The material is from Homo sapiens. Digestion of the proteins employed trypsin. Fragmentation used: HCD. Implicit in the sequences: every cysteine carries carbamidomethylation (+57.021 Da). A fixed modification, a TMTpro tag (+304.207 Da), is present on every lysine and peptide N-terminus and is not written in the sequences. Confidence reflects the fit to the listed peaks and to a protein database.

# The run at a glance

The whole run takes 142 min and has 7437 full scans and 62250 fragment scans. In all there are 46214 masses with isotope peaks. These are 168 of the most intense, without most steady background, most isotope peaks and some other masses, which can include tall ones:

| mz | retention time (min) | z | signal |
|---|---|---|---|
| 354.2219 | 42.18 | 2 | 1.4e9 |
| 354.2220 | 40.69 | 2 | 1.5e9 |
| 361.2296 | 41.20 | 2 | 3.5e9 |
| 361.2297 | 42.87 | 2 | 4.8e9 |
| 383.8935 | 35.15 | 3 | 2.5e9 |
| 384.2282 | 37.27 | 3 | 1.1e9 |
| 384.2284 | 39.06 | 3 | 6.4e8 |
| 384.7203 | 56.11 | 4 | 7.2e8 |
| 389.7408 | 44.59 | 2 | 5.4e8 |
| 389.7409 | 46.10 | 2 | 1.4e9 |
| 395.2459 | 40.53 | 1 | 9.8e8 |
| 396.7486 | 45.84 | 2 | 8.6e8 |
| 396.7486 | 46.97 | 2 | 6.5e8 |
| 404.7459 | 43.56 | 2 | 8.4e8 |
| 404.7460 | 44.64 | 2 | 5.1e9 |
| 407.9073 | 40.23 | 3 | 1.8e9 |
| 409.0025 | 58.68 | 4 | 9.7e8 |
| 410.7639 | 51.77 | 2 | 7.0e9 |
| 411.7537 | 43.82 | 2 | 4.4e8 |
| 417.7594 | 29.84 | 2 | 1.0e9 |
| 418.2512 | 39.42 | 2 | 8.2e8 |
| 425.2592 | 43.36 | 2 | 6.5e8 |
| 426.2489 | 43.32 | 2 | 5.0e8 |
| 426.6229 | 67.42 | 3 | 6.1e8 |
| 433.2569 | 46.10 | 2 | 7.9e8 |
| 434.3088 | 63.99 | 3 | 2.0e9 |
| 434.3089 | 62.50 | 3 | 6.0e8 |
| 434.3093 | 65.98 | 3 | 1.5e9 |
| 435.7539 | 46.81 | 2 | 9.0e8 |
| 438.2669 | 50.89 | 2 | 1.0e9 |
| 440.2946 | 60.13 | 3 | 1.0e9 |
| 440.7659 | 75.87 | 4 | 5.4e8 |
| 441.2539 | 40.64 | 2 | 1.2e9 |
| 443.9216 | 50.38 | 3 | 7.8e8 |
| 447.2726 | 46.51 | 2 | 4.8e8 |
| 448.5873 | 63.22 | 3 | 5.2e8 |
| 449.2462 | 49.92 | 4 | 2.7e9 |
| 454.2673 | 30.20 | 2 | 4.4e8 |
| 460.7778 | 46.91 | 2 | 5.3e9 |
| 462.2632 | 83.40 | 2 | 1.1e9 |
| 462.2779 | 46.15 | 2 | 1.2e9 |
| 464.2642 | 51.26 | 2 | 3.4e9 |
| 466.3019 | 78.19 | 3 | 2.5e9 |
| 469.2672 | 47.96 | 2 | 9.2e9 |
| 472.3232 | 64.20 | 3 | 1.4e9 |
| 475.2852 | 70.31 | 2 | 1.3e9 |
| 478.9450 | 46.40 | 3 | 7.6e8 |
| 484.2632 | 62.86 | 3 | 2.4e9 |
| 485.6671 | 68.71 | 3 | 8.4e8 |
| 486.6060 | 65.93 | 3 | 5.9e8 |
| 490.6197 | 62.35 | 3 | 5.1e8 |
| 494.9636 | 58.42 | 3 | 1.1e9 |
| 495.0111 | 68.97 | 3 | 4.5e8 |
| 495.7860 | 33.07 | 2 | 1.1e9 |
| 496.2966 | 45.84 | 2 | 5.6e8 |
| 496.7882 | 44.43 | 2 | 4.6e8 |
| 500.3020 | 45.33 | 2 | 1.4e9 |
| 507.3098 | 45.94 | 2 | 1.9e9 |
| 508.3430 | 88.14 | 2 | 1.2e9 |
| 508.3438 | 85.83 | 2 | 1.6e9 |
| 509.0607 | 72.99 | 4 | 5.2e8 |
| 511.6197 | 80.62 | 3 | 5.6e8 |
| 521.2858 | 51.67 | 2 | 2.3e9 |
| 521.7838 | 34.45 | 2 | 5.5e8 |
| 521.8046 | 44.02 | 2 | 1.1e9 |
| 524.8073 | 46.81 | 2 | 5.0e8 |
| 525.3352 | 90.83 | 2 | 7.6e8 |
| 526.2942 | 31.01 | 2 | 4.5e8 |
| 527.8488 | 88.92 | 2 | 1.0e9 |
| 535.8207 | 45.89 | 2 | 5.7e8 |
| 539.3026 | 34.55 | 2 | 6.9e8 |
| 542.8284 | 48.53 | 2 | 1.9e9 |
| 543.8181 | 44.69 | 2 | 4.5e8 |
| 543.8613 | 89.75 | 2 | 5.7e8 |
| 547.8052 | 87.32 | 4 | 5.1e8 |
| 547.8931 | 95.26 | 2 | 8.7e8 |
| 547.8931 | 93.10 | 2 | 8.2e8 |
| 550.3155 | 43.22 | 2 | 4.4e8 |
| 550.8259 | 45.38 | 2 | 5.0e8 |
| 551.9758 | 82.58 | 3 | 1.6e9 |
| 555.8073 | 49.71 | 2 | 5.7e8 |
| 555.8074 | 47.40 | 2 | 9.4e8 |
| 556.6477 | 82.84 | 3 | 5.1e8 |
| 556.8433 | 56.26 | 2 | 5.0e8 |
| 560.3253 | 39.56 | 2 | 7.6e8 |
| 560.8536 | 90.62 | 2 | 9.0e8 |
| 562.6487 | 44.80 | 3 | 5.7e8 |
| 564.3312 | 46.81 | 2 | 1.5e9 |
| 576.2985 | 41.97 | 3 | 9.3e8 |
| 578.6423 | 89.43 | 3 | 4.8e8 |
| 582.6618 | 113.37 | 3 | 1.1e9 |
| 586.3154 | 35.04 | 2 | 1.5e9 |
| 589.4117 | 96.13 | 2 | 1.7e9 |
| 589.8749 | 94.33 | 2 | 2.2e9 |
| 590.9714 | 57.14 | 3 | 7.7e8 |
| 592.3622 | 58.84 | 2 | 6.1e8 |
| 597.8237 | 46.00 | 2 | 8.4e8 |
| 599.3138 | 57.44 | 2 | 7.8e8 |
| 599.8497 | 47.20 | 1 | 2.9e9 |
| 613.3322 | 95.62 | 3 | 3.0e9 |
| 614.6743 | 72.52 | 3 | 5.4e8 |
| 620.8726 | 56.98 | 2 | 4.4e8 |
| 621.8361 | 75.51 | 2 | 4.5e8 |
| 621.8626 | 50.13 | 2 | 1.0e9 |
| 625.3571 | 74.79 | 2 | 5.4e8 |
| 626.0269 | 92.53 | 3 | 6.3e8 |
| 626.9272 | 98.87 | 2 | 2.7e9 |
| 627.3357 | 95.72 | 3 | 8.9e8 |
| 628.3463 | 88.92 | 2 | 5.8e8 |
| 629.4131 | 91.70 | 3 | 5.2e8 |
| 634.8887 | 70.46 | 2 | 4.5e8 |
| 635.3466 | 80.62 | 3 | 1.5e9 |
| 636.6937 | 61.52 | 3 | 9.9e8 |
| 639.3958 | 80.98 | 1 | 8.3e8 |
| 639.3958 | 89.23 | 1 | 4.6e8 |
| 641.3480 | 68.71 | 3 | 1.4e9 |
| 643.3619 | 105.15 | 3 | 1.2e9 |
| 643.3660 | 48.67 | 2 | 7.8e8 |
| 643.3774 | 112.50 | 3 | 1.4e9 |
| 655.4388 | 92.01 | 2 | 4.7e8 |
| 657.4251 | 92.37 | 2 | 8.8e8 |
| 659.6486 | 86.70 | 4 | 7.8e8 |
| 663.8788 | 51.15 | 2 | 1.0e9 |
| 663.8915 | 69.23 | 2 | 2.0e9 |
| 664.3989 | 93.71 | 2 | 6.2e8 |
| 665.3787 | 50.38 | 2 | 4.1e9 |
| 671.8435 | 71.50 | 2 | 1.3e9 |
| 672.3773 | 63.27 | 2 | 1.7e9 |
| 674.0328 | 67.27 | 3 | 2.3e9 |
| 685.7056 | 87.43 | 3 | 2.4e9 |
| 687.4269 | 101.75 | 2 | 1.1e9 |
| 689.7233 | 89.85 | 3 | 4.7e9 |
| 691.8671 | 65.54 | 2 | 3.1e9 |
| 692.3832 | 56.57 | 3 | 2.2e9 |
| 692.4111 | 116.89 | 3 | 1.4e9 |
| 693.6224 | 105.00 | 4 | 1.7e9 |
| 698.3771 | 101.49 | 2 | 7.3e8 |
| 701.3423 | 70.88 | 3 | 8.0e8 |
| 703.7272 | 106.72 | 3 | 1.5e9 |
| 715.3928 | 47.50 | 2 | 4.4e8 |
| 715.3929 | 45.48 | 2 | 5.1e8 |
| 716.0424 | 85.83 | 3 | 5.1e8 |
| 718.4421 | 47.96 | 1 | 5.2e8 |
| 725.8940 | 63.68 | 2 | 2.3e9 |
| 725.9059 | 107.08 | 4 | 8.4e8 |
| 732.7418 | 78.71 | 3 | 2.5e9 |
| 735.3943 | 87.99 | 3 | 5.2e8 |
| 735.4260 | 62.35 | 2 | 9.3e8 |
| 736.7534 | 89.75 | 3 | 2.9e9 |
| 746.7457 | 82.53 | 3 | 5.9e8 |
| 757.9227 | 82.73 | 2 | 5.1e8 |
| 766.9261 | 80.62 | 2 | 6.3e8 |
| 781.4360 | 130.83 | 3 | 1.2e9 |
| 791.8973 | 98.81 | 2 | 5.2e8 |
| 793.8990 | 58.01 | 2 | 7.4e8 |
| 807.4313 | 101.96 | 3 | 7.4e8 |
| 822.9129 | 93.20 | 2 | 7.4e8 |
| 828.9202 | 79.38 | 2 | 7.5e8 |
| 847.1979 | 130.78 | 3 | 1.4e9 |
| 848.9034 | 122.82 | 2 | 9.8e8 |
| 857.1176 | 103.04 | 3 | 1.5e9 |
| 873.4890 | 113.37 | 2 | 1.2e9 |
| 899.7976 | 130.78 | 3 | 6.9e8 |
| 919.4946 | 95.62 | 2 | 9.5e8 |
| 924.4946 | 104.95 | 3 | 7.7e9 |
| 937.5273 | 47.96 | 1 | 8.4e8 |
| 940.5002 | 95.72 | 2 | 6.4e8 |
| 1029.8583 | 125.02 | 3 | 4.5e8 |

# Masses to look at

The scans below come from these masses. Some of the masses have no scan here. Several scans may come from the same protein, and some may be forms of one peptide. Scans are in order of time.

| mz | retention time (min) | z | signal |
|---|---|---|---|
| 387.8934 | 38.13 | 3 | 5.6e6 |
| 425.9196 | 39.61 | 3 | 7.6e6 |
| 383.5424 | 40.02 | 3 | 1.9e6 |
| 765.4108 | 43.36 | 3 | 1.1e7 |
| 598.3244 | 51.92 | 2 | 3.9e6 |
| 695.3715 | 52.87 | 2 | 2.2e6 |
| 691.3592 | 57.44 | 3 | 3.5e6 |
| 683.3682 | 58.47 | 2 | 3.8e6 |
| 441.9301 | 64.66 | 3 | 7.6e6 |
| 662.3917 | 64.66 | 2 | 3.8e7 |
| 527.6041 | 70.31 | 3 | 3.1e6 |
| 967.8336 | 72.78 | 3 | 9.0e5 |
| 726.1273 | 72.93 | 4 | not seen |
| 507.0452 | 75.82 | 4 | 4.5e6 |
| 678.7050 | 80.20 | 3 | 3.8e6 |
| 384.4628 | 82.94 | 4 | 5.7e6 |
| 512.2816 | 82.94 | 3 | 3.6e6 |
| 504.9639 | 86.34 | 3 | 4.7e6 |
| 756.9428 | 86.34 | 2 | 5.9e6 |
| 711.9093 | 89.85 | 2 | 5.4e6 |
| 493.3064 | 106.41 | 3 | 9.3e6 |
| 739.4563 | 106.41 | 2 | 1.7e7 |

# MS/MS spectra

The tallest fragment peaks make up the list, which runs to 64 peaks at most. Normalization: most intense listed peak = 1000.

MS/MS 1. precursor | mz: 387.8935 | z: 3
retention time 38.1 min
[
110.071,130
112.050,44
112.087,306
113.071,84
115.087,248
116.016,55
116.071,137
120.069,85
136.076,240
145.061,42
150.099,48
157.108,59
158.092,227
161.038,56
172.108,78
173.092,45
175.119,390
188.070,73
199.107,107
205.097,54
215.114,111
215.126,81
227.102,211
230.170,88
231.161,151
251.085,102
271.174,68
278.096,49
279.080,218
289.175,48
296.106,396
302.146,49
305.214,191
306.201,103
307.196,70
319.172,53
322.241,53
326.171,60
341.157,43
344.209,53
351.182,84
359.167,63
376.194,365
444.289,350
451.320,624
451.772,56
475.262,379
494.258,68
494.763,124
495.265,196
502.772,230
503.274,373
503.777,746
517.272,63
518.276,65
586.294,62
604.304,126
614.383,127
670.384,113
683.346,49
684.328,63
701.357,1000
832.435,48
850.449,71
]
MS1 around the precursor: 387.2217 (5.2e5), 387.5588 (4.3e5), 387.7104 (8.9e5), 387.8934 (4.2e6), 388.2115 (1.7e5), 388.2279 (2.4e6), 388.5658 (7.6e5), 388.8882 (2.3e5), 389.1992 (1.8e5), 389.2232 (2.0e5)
Suggested sequence: RPEVGSGR 0.99
Source protein: F-box/WD repeat-containing protein 8 (FBXW8, Q8N3Y1)
Interpreted peaks: imm. R-NH3 112.087, y1-H2O+ 157.108, y1-NH3+ 158.092, y1+ 175.119, y2-NH3+ 215.114, b1++ 231.161, b2-NH3++ 271.174, y3-NH3+ 302.146, whole tag 305.214, y3+ 319.172, int(PEV) 326.171, b3++ 344.209, y7++ 351.182, y4-NH3+ 359.167, y4+ 376.194, y5+ 475.262, y6-H2O+ 586.294, y6+ 604.304, b3-NH3+ 670.384, y7-H2O+ 683.346, y7-NH3+ 684.328, y7+ 701.357

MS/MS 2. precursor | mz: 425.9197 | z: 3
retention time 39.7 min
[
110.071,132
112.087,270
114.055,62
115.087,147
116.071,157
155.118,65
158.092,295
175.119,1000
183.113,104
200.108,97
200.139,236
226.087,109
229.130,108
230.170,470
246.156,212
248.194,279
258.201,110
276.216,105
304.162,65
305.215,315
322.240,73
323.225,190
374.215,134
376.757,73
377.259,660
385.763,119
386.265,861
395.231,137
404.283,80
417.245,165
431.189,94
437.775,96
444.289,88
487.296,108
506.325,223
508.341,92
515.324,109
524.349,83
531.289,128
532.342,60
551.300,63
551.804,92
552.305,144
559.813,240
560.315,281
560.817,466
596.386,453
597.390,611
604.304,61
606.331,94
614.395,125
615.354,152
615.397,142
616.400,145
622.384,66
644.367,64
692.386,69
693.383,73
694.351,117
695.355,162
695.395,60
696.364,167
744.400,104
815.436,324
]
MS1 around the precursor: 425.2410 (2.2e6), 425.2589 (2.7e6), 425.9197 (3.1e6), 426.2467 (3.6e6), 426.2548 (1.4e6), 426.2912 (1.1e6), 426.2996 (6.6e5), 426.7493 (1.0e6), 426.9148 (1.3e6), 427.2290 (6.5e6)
Suggested sequence: RAEQIQAR 0.99
Source protein: Deoxyribose-phosphate aldolase (DERA, Q9Y315)
Interpreted peaks: imm. R-NH3 112.087, y1-NH3+ 158.092, y1+ 175.119, y2-NH3+ 229.130, y2+ 246.156, whole tag 305.215, y3+ 374.215, b4++ 395.231, y4+ 487.296, b2-NH3+ 515.324, y5+ 615.354, b3-NH3+ 644.367, y6+ 744.400, y7+ 815.436

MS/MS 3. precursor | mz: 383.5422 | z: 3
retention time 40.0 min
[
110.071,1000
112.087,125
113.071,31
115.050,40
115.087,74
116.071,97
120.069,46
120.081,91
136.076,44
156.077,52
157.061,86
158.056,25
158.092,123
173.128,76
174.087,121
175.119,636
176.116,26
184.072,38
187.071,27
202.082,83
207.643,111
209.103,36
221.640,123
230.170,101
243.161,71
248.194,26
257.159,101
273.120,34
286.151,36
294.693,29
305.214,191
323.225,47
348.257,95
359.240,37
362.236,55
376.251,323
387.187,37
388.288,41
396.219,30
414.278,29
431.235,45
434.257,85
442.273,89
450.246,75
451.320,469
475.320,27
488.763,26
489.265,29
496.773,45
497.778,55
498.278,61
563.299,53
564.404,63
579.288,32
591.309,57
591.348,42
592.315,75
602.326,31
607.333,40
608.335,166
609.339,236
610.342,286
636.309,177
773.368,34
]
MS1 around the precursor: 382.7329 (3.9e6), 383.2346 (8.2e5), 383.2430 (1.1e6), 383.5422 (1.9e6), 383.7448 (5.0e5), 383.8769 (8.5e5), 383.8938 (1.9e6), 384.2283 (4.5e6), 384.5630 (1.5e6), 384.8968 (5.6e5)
Suggested sequence: AHGEFQR 0.98
Source protein: Protein HEXIM2 (HEXIM2, Q96MH2)
Interpreted peaks: imm. H 110.071, imm. R-NH3 112.087, imm. F 120.081, y1-NH3+ 158.092, y1+ 175.119, int(GE) 187.071, b2++ 257.159, y2-NH3+ 286.151, whole tag 305.214, a1+ 348.257, b1+ 376.251, y6++ 387.187, y3+ 450.246, y4+ 579.288, y5+ 636.309, y6+ 773.368

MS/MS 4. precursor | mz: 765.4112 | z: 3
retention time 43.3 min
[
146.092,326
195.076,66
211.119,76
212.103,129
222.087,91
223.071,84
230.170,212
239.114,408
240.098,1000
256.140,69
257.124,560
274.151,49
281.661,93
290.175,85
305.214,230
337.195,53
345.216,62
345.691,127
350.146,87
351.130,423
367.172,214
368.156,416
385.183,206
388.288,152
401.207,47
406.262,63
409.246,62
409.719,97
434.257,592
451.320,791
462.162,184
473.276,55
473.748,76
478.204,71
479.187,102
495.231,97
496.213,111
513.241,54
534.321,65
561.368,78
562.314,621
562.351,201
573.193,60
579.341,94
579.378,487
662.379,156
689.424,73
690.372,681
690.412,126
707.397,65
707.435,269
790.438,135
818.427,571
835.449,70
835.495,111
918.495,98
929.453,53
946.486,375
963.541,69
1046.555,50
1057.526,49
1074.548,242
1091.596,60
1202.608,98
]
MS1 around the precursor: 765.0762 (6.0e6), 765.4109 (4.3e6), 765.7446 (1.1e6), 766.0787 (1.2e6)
Suggested sequence: QEQQQAQGQEERVK 0.60
Source protein: Centrosome-associated protein CEP250 (CEP250, Q9BV73), if the peptide is right
Interpreted peaks: int(AQG) 257.124, whole tag 305.214, int(QQQ) 385.183, y1+ 451.320, a2+ 534.321, b2+ 562.314, a3+ 662.379, b3+ 690.372, a4+ 790.438, b4+ 818.427, a5+ 918.495, b5-NH3+ 929.453, b5+ 946.486, b8+ 1202.608

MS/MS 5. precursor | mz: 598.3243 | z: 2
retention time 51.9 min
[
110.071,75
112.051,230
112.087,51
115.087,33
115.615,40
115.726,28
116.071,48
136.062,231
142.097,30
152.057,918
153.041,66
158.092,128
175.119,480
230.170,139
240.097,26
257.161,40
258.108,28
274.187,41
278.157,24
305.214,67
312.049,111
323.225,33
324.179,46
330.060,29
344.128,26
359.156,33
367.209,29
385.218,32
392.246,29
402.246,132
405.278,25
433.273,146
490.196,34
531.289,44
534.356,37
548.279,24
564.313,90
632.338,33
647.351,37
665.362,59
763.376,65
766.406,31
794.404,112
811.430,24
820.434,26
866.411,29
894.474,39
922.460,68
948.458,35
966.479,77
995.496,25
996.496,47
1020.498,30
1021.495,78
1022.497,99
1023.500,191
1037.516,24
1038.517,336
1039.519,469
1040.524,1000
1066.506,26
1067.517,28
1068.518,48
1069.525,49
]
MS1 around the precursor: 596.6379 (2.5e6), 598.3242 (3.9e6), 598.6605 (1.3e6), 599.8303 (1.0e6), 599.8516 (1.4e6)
Suggested sequence: QMTEQVR 0.99
Source protein: Nuclear pore complex protein Nup85 (NUP85, Q9BW27)
Interpreted peaks: imm. R-NH3 112.087, y1-NH3+ 158.092, y1+ 175.119, y2-NH3+ 257.161, y2+ 274.187, whole tag 305.214, int(TEQ) 359.156, y3-NH3+ 385.218, y3+ 402.246, a1+ 405.278, b1+ 433.273, int(MTEQ) 490.196, y4+ 531.289, b2+ 564.313, y5+ 632.338, b3-H2O+ 647.351, b3+ 665.362, y6+ 763.376, a4+ 766.406, b4+ 794.404, b5+ 922.460

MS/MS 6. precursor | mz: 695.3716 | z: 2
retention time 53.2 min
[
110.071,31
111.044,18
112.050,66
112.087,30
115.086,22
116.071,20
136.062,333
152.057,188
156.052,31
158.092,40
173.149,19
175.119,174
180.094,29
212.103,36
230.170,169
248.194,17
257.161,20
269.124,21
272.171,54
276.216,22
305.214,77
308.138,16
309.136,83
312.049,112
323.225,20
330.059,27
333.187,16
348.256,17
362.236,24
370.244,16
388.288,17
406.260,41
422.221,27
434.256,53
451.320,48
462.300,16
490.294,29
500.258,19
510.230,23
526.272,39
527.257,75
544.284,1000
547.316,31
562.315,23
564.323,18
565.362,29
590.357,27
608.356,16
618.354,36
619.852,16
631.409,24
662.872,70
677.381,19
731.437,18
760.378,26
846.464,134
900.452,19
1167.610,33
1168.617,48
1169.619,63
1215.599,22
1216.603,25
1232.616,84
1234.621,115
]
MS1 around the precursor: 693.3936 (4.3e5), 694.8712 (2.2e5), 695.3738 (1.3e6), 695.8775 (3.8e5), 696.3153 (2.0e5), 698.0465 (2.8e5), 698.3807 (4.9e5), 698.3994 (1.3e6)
Suggested sequence: GQGALDPNGTR 0.99
Source protein: Chromobox protein homolog 8 (CBX8, Q9HC52)
Interpreted peaks: imm. R-NH3 112.087, y1-NH3+ 158.092, y1+ 175.119, int(PN) 212.103, int(PNG) 269.124, whole tag 305.214, y3+ 333.187, b1+ 362.236, y8++ 422.221, a2+ 462.300, b2+ 490.294, y5-H2O+ 526.272, y5-NH3+ 527.257, y5+ 544.284, b3+ 547.316, a4+ 590.357, b4+ 618.354, b5+ 731.437, b6+ 846.464, y9+ 900.452

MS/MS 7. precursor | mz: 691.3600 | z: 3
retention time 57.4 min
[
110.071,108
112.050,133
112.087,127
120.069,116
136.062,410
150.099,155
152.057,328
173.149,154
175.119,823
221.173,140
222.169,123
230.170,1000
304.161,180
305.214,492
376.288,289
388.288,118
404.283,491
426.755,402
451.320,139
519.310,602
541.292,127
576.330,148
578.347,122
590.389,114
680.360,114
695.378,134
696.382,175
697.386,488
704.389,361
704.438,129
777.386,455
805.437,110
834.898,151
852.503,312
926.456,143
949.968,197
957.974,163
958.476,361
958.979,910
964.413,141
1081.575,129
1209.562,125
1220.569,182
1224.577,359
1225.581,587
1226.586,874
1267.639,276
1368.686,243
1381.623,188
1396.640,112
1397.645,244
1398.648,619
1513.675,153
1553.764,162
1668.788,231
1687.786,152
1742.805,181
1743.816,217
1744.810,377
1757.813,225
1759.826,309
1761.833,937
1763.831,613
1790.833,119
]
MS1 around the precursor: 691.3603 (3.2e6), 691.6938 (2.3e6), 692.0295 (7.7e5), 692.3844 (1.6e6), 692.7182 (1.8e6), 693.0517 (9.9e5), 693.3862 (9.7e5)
Suggested sequence: VDGQTGENDMNKR 0.99
Source protein: [F-actin]-monooxygenase MICAL2 (MICAL2, O94851)
Interpreted peaks: imm. R-NH3 112.087, y1+ 175.119, whole tag 305.214, a1+ 376.288, b1+ 404.283, y4++ 426.755, b2+ 519.310, y6++ 541.292, b3+ 576.330, y2-NH3+ 590.389, b4+ 704.389, y3-NH3+ 704.438, y11++ 777.386, b5+ 805.437, y12++ 834.898, y4+ 852.503, y6+ 1081.575, b9+ 1220.569, y8+ 1267.639, y9+ 1368.686, y11+ 1553.764, y12+ 1668.788

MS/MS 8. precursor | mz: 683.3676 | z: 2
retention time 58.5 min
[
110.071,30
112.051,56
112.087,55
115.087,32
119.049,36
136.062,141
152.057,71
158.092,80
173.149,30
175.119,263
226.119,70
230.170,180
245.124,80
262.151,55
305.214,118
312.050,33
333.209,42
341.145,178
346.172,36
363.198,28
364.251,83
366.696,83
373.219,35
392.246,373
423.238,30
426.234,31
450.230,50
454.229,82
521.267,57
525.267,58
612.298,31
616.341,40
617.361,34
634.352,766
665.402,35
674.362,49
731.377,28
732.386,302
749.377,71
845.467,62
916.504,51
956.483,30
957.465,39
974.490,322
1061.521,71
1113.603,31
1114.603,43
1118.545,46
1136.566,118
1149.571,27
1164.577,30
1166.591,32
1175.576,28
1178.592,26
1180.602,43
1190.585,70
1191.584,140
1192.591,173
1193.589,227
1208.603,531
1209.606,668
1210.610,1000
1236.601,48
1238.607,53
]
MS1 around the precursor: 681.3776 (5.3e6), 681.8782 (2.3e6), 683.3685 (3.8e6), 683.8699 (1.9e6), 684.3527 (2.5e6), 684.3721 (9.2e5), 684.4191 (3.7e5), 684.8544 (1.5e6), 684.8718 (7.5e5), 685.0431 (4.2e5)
Suggested sequence: SPQDLASTSR 0.99
Source protein: Chromobox protein homolog 8 (CBX8, Q9HC52)
Interpreted peaks: imm. R-NH3 112.087, y1-NH3+ 158.092, y1+ 175.119, y2-NH3+ 245.124, y2+ 262.151, whole tag 305.214, int(PQD) 341.145, y3-NH3+ 346.172, y3+ 363.198, a1+ 364.251, b1+ 392.246, y4+ 450.230, int(PQDL) 454.229, y5+ 521.267, int(PQDLA) 525.267, int(PQDLAS) 612.298, y6-H2O+ 616.341, b3+ 617.361, y6+ 634.352, parent-H2O++ 674.362, b4+ 732.386, y7+ 749.377, b5+ 845.467, b6+ 916.504, y9-H2O+ 956.483, y9-NH3+ 957.465, y9+ 974.490

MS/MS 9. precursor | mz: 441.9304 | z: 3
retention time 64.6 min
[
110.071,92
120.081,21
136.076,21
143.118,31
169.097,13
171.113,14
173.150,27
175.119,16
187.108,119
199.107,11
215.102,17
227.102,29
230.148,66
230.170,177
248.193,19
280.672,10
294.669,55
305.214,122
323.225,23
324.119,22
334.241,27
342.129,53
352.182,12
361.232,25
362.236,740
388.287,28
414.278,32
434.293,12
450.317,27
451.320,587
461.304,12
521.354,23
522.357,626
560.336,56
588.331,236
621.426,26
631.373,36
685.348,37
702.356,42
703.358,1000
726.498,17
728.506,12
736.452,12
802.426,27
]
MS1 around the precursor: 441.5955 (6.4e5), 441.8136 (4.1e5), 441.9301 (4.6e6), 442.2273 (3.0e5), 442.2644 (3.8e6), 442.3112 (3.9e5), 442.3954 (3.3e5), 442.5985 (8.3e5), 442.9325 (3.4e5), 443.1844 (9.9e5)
Suggested sequence: GPEDVAK 0.99
Source protein: Isoleucine--tRNA ligase, cytoplasmic (IARS1, P41252)
Interpreted peaks: int(VA-CO) 143.118, int(VA) 171.113, int(DV-CO) 187.108, int(PE-CO) 199.107, int(DV) 215.102, int(PE) 227.102, whole tag 305.214, int(PED-H2O) 324.119, a1+ 334.241, int(PED) 342.129, b1+ 362.236, y1-NH3+ 434.293, y1+ 451.320, y2+ 522.357, a3+ 560.336, b3+ 588.331, y3+ 621.426, b4-H2O+ 685.348, b4+ 703.358, y4+ 736.452, b5+ 802.426

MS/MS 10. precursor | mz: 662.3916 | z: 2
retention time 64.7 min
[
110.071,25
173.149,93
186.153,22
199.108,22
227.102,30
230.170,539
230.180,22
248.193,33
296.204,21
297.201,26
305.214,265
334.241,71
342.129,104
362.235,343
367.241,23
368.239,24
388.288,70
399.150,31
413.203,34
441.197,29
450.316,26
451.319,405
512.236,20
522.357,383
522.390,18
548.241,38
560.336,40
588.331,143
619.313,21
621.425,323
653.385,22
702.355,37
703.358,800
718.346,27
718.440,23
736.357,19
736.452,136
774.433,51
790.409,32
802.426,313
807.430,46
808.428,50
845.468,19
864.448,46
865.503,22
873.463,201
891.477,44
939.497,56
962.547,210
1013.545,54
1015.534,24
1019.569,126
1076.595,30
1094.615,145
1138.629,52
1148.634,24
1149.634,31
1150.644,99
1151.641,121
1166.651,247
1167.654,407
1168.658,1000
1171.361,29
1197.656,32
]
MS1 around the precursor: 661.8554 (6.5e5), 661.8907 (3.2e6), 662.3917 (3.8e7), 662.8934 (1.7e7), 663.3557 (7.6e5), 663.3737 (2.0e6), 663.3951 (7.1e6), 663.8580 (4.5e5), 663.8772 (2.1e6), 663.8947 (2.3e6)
The same neutral mass as scan 9, at another charge and at about the same time. The peaks in common include that scan's b1+, b3+, b4+, b5+, y1+, y2+, y3+ and y4+.
Suggested sequence: GPEDVAK 0.99
Source protein: Isoleucine--tRNA ligase, cytoplasmic (IARS1, P41252)
Interpreted peaks: int(PE-CO) 199.108, int(PE) 227.102, whole tag 305.214, a1+ 334.241, int(PED) 342.129, b1+ 362.235, int(PEDV) 441.197, y1+ 451.319, int(PEDVA) 512.236, y2+ 522.357, a3+ 560.336, b3+ 588.331, y3+ 621.425, parent-H2O++ 653.385, b4+ 703.358, y4-H2O+ 718.440, y4+ 736.452, a5+ 774.433, b5+ 802.426, a6+ 845.468, y5+ 865.503, b6+ 873.463, y6+ 962.547

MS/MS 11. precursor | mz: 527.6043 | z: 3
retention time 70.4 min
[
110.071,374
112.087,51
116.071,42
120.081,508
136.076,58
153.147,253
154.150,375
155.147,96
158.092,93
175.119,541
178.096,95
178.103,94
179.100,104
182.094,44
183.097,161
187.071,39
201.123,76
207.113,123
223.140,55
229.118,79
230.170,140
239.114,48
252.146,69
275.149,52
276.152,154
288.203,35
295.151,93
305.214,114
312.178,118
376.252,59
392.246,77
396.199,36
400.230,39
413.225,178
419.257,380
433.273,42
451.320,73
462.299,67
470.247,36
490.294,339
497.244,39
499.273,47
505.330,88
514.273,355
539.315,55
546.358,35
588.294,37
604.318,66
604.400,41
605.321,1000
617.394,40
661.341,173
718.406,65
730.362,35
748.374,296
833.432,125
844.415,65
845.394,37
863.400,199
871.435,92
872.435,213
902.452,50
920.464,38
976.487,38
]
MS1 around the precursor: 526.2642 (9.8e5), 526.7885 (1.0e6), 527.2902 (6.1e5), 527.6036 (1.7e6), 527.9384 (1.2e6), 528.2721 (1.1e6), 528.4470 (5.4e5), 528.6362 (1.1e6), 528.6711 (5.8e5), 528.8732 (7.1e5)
Suggested sequence: NADLDSFTTHR 0.99
Source protein: F-box/WD repeat-containing protein 8 (FBXW8, Q8N3Y1)
Interpreted peaks: imm. H 110.071, imm. R-NH3 112.087, imm. F 120.081, y1-NH3+ 158.092, y1+ 175.119, int(AD) 187.071, int(DL-CO) 201.123, int(DL) 229.118, int(TH) 239.114, y2-NH3+ 295.151, whole tag 305.214, y2+ 312.178, y3-NH3+ 396.199, y3+ 413.225, b1+ 419.257, a2+ 462.299, b2+ 490.294, y4-NH3+ 497.244, y4+ 514.273, b3-NH3+ 588.294, b3+ 605.321, y5+ 661.341, b4+ 718.406, y6-H2O+ 730.362, y6+ 748.374, b5+ 833.432, y7-H2O+ 845.394, y7+ 863.400, b6-H2O+ 902.452, b6+ 920.464, y8+ 976.487

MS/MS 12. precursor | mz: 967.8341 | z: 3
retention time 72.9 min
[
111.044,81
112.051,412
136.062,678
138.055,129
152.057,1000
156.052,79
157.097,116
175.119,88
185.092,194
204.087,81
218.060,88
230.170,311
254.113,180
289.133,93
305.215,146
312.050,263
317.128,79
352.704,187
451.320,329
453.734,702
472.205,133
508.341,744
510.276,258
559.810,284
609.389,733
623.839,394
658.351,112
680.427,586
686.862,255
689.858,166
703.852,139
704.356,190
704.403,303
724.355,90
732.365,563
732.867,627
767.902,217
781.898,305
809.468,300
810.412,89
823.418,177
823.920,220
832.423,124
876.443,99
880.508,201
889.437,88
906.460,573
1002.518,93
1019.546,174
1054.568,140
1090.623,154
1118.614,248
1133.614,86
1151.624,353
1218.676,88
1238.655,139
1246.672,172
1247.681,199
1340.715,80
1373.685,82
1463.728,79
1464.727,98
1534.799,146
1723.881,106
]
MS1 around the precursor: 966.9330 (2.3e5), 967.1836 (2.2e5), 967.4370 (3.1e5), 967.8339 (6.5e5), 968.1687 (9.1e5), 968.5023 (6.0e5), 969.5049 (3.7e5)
Suggested sequence: RQDSDLVQCGVTSPSSAEATGK 0.99
Source protein: Chromobox protein homolog 8 (CBX8, Q9HC52)
Interpreted peaks: int(GV) 157.097, int(SP) 185.092, int(CG) 218.060, whole tag 305.215, int(CGV) 317.128, b3++ 352.704, y1+ 451.320, b5++ 453.734, int(PSSAE) 472.205, y2+ 508.341, b6++ 510.276, b7++ 559.810, y3+ 609.389, b8++ 623.839, y4+ 680.427, b9++ 703.852, b9++ iso1 704.356, b3+ 704.403, b10++ 732.365, b10++ iso1 732.867, b11++ 781.898, y5+ 809.468, b12-H2O++ 823.418, b12-H2O++ iso1 823.920, b12++ 832.423, y6+ 880.508, b5-NH3+ 889.437, b5+ 906.460, b6-NH3+ 1002.518, b6+ 1019.546, y8+ 1054.568, a7+ 1090.623, b7+ 1118.614, y9-H2O+ 1133.614, y9+ 1151.624, a8+ 1218.676, y10+ 1238.655, b8+ 1246.672, b8+ iso1 1247.681, b10+ 1463.728, b10+ iso1 1464.727

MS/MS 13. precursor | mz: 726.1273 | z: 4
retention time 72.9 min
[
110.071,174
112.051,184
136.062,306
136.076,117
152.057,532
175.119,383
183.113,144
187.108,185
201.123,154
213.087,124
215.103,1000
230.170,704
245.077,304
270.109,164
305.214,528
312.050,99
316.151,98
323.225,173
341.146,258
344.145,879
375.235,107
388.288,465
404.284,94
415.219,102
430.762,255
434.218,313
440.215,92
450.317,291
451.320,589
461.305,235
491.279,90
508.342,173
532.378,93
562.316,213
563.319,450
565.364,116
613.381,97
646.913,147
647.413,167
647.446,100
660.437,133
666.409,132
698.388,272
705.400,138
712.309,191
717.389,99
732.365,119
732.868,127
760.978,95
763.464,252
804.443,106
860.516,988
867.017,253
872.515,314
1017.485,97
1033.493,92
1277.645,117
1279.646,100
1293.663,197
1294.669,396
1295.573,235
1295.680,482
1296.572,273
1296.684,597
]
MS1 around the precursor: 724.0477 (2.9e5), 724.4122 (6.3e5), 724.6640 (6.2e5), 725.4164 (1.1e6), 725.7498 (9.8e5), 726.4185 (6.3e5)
Same neutral mass as scan 12, at another charge and at about the same time. Recurring here: that scan's b10++, y1+ and y2+.
Suggested sequence: RQDSDLVQCGVTSPSSAEATGK 0.60
Source protein: Chromobox protein homolog 8 (CBX8, Q9HC52), if the peptide is right
Interpreted peaks: whole tag 305.214, y1+ 451.320, y2+ 508.342, b10++ 732.365, b10++ iso1 732.868

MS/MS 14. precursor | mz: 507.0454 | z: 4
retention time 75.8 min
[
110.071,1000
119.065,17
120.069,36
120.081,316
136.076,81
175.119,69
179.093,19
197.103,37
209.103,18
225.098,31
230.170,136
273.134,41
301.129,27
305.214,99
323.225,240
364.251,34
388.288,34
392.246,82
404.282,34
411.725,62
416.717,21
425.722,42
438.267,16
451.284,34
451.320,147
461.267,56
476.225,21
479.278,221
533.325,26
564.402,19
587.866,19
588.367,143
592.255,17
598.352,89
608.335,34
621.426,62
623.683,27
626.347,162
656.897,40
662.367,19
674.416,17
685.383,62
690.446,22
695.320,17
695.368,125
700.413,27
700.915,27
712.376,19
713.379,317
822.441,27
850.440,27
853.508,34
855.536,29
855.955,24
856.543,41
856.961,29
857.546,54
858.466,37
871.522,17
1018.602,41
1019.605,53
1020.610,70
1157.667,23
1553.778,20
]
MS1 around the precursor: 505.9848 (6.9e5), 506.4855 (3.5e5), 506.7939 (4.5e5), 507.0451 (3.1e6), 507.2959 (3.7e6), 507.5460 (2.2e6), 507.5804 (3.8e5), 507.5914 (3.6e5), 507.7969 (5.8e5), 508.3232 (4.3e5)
Suggested sequence: SSPRGLGEPFEIK 0.45
Source protein: Kinesin-like protein KIF26B (KIF26B, Q2KJY2), if the peptide is right
Interpreted peaks: imm. F 120.081, whole tag 305.214, a1+ 364.251, b1+ 392.246, a2+ 451.284, y1+ 451.320, b2-H2O+ 461.267, b2+ 479.278, y2+ 564.402

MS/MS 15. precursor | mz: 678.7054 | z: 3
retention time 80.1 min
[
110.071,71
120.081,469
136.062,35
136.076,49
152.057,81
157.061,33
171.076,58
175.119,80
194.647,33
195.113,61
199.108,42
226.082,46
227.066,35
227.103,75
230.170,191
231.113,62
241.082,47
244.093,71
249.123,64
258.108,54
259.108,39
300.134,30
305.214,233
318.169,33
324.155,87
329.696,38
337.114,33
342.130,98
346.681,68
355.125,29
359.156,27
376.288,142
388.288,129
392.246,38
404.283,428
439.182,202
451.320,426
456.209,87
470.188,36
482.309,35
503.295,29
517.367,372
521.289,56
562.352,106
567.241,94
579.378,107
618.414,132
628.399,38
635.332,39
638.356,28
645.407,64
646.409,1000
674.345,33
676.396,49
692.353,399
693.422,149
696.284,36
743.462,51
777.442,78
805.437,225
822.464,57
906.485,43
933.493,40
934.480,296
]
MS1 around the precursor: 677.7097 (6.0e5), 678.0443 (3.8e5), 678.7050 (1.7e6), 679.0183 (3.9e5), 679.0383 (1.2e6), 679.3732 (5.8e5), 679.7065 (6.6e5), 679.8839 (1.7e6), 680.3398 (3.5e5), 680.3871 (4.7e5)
Suggested sequence: VLEPPEDQENQK 0.99
Source protein: [F-actin]-monooxygenase MICAL2 (MICAL2, O94851)
Interpreted peaks: int(PP) 195.113, int(EP-CO) 199.108, int(EP) 227.103, int(DQ) 244.093, int(QE) 258.108, whole tag 305.214, int(EPP) 324.155, int(PED) 342.130, a1+ 376.288, b1+ 404.283, int(PPED) 439.182, y1+ 451.320, int(PEDQ) 470.188, b2+ 517.367, y2-NH3+ 562.352, int(PPEDQ) 567.241, y2+ 579.378, a3+ 618.414, b3-H2O+ 628.399, b3+ 646.409, y3-NH3+ 676.396, y3+ 693.422, int(PPEDQE) 696.284, b4+ 743.462, y4-NH3+ 805.437, y4+ 822.464, y5-NH3+ 933.493

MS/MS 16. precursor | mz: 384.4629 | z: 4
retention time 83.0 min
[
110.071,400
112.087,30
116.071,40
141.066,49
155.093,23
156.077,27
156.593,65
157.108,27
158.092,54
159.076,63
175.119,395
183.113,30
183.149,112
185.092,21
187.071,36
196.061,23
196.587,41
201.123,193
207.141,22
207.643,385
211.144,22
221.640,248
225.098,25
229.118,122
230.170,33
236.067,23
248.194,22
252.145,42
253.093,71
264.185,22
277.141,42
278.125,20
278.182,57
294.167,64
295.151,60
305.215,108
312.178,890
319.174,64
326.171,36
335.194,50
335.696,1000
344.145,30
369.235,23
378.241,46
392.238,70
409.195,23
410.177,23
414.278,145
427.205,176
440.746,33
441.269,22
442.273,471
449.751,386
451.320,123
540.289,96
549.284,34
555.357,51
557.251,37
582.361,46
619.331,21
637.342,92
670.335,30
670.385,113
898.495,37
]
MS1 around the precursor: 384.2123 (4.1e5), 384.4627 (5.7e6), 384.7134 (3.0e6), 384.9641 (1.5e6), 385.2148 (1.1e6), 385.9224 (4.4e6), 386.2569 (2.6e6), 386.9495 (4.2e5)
Suggested sequence: HLDLDPLDHR 0.99
Source protein: [F-actin]-monooxygenase MICAL2 (MICAL2, O94851)
Interpreted peaks: imm. H 110.071, imm. R-NH3 112.087, y2++ 156.593, y1-H2O+ 157.108, y1-NH3+ 158.092, y1+ 175.119, int(PL-CO) 183.149, int(LD-CO) 201.123, int(PL) 211.144, b1++ 221.640, int(DH-CO) 225.098, int(LD) 229.118, int(DH) 253.093, b2++ 278.182, y2-H2O+ 294.167, y2-NH3+ 295.151, whole tag 305.215, y2+ 312.178, y5++ 319.174, int(LDP) 326.171, b3++ 335.696, int(DLD) 344.145, b4++ 392.238, y3-H2O+ 409.195, y3-NH3+ 410.177, a1+ 414.278, y3+ 427.205, b5-H2O++ 440.746, b1+ 442.273, b5++ 449.751, y4+ 540.289, b2+ 555.357, y5-H2O+ 619.331, y5+ 637.342, b3+ 670.385, b5+ 898.495

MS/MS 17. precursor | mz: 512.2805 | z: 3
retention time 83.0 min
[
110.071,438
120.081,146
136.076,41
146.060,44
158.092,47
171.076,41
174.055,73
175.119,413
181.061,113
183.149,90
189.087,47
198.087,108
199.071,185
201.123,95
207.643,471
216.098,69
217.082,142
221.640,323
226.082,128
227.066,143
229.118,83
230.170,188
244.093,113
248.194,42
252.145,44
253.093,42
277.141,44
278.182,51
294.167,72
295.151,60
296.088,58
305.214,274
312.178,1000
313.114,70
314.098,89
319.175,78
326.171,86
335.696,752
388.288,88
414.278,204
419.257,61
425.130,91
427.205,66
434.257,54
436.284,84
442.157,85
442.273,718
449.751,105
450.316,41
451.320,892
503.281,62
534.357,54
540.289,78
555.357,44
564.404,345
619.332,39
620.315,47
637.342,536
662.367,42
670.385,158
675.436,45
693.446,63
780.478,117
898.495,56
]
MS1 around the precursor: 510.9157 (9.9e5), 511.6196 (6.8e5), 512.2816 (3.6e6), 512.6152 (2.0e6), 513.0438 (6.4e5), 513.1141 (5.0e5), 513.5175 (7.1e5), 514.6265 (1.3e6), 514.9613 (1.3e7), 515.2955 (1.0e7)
Same neutral mass as scan 16, at another charge and at about the same time. Recurring here: that scan's b5+, b5++, y1+, y2+, y3+, y4+, y5+ and y5++.
Suggested sequence: HLDLDPLDHR 0.99
Source protein: [F-actin]-monooxygenase MICAL2 (MICAL2, O94851)
Interpreted peaks: imm. H 110.071, y1-NH3+ 158.092, y1+ 175.119, int(LD-CO) 201.123, b1++ 221.640, int(LD) 229.118, int(DH) 253.093, b2++ 278.182, y2-H2O+ 294.167, y2-NH3+ 295.151, whole tag 305.214, y2+ 312.178, y5++ 319.175, int(LDP) 326.171, b3++ 335.696, a1+ 414.278, y3+ 427.205, b1+ 442.273, b5++ 449.751, y4+ 540.289, b2+ 555.357, y5-H2O+ 619.332, y5-NH3+ 620.315, y5+ 637.342, b3+ 670.385, b5+ 898.495

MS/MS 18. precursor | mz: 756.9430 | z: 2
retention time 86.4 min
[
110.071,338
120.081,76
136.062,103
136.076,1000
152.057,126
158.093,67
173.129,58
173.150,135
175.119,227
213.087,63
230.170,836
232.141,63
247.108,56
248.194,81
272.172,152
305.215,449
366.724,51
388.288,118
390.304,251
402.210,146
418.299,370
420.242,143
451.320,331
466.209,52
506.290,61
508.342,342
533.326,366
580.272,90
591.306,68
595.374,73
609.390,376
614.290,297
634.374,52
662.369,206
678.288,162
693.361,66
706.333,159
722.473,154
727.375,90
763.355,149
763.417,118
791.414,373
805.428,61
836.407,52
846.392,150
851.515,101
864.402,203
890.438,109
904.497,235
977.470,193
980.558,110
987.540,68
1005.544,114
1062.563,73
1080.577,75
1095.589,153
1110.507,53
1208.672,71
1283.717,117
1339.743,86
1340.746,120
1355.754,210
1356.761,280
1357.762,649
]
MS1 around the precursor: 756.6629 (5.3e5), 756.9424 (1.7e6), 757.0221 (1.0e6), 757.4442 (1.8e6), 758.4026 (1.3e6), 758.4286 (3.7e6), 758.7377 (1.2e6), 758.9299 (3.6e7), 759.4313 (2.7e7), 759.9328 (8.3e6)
Suggested sequence: IDEELTGK 0.99
Source protein: Nuclear pore complex protein Nup85 (NUP85, Q9BW27)
Interpreted peaks: whole tag 305.215, a1+ 390.304, b1+ 418.299, y1+ 451.320, y2+ 508.342, b2+ 533.326, y3+ 609.390, a3+ 634.374, b3+ 662.369, y4+ 722.473, a4+ 763.417, b4+ 791.414, y5+ 851.515, b5+ 904.497, y6+ 980.558, b6-H2O+ 987.540, b6+ 1005.544, b7+ 1062.563, y7+ 1095.589

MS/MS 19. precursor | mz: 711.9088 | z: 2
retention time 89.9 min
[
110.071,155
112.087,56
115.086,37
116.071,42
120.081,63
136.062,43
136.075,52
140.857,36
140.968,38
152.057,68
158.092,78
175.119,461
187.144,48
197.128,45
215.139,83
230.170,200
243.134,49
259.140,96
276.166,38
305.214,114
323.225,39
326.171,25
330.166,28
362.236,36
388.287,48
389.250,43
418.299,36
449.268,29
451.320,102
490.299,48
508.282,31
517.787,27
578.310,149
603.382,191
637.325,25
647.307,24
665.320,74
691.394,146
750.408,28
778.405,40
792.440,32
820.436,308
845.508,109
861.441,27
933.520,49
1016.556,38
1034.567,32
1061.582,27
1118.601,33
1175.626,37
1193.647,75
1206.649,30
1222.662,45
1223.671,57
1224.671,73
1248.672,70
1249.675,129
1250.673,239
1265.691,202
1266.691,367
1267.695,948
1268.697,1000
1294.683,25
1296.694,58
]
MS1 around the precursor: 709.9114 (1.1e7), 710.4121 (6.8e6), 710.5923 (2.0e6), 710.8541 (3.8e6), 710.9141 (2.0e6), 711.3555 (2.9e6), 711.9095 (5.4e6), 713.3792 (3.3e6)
Suggested sequence: GSELEITLTR 0.99
Source protein: Isoleucine--tRNA ligase, cytoplasmic (IARS1, P41252)
Interpreted peaks: imm. R-NH3 112.087, y1-NH3+ 158.092, y1+ 175.119, y2-NH3+ 259.140, y2+ 276.166, whole tag 305.214, int(SEL) 330.166, b1+ 362.236, y3+ 389.250, b2+ 449.268, y4+ 490.299, b3+ 578.310, y5+ 603.382, b4+ 691.394, a5+ 792.440, b5+ 820.436, y7+ 845.508, b6+ 933.520, b7-H2O+ 1016.556, b7+ 1034.567, y9+ 1061.582

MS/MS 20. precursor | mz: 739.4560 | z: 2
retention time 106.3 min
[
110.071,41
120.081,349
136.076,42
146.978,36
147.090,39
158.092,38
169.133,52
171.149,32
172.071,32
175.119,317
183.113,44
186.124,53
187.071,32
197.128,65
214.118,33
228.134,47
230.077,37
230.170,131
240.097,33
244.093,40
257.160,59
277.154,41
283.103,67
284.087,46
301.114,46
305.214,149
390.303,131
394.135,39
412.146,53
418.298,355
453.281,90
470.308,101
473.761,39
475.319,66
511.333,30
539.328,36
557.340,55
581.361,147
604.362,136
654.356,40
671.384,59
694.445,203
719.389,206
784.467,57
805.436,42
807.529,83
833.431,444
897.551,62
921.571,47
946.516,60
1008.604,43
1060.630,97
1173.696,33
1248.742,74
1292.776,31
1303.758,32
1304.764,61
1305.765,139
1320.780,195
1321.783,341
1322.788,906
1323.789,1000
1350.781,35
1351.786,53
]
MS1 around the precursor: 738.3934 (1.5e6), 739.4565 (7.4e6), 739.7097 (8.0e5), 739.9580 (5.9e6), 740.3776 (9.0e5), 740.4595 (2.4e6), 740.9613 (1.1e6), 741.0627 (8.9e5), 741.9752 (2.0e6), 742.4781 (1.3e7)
Suggested sequence: LYLINSPVVR 0.99
Source protein: Isoleucine--tRNA ligase, cytoplasmic (IARS1, P41252)
Interpreted peaks: imm. Y 136.076, y1-NH3+ 158.092, y1+ 175.119, y2-NH3+ 257.160, whole tag 305.214, a1+ 390.303, b1+ 418.298, y4-NH3+ 453.281, y4+ 470.308, y5-H2O+ 539.328, y5+ 557.340, b2+ 581.361, y6-NH3+ 654.356, y6+ 671.384, b3+ 694.445, y7+ 784.467, b4+ 807.529, y8+ 897.551, b5+ 921.571, b6+ 1008.604

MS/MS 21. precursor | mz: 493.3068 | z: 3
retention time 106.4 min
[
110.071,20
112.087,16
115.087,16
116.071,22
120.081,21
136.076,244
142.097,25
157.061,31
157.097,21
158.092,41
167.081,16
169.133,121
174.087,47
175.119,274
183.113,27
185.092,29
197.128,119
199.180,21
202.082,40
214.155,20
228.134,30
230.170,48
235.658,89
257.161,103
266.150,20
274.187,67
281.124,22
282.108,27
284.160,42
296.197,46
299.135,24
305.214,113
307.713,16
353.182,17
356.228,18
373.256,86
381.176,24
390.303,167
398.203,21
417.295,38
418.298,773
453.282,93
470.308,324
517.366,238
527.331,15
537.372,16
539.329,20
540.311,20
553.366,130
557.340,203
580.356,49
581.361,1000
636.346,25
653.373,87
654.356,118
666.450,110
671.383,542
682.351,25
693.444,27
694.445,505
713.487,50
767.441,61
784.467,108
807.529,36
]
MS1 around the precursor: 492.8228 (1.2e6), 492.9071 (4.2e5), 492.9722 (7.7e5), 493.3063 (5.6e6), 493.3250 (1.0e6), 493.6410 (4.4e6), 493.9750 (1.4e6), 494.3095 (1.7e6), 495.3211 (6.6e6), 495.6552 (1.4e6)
The same neutral mass as scan 20, at another charge and at about the same time. The peaks in common include that scan's b2+, b3+, b4+, y1+, y4+, y5+, y6+ and y7+.
Suggested sequence: LYLINSPVVR 0.99
Source protein: Isoleucine--tRNA ligase, cytoplasmic (IARS1, P41252)
Interpreted peaks: imm. R-NH3 112.087, imm. Y 136.076, int(SP-CO) 157.097, y1-NH3+ 158.092, int(SP-H2O) 167.081, int(PV-CO) 169.133, int(NS-CO) 174.087, y1+ 175.119, int(SP) 185.092, int(PV) 197.128, int(NS) 202.082, int(IN) 228.134, y4++ 235.658, y2-NH3+ 257.161, int(SPV-H2O) 266.150, y2+ 274.187, int(NSP-H2O) 281.124, int(SPV) 284.160, int(PVV) 296.197, int(NSP) 299.135, whole tag 305.214, y3-NH3+ 356.228, y3+ 373.256, a1+ 390.303, int(NSPV) 398.203, b1+ 418.298, y4-NH3+ 453.282, y4+ 470.308, y5-H2O+ 539.329, y5-NH3+ 540.311, a2+ 553.366, y5+ 557.340, b2+ 581.361, y6-H2O+ 653.373, y6-NH3+ 654.356, a3+ 666.450, y6+ 671.383, b3+ 694.445, y7-NH3+ 767.441, y7+ 784.467, b4+ 807.529

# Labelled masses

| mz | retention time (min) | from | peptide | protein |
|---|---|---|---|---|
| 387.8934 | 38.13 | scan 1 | RPEVGSGR | FBXW8 |
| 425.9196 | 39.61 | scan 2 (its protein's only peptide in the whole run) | RAEQIQAR | DERA (rests on one peptide) |
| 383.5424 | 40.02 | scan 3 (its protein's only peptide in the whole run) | AHGEFQR | HEXIM2 (rests on one peptide) |
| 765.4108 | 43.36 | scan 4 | QEQQQAQGQEERVK (uncertain) | CEP250, if the peptide is right |
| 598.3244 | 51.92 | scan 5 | QMTEQVR | NUP85 |
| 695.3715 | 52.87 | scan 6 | GQGALDPNGTR | CBX8 |
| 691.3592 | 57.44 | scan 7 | VDGQTGENDMNKR | MICAL2 |
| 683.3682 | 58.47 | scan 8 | SPQDLASTSR | CBX8 |
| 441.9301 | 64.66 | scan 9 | GPEDVAK | IARS1 |
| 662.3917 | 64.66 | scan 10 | GPEDVAK | IARS1 |
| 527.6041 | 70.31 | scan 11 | NADLDSFTTHR | FBXW8 |
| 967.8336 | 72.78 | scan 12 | RQDSDLVQCGVTSPSSAEATGK | CBX8 |
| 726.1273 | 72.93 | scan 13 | RQDSDLVQCGVTSPSSAEATGK (uncertain) | CBX8, if the peptide is right |
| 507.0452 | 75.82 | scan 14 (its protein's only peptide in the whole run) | SSPRGLGEPFEIK (only a guess) | KIF26B, if the peptide is right (rests on one peptide) |
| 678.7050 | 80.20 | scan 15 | VLEPPEDQENQK | MICAL2 |
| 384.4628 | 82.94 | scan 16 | HLDLDPLDHR | MICAL2 |
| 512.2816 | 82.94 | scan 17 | HLDLDPLDHR | MICAL2 |
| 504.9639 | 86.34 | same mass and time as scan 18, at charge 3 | IDEELTGK | NUP85 |
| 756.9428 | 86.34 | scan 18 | IDEELTGK | NUP85 |
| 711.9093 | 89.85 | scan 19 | GSELEITLTR | IARS1 |
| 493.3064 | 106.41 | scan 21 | LYLINSPVVR | IARS1 |
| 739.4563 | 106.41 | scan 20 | LYLINSPVVR | IARS1 |

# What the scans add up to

- Scans 1 and 11: 2 peptides of F-box/WD repeat-containing protein 8 (FBXW8, Q8N3Y1). These scans cover residues 38-45 and 540-550 of its 598 residues.
- Scans 5 and 18: 2 peptides of Nuclear pore complex protein Nup85 (NUP85, Q9BW27). These scans cover residues 85-92 and 461-467 of its 656 residues.
- Scans 6, 8 and 12: 3 peptides of Chromobox protein homolog 8 (CBX8, Q9HC52). These scans cover residues 110-119, 253-274 and 296-306 of its 389 residues. Scan 13 may belong here too.
- Scans 7, 15, 16 and 17: 3 peptides of [F-actin]-monooxygenase MICAL2 (MICAL2, O94851). These scans cover residues 38-47, 186-197 and 666-678 of its 1957 residues.
- Scans 9, 10, 19, 20 and 21: 3 peptides of Isoleucine--tRNA ligase, cytoplasmic (IARS1, P41252). These scans cover residues 104-110, 625-634 and 1062-1071 of its 1262 residues.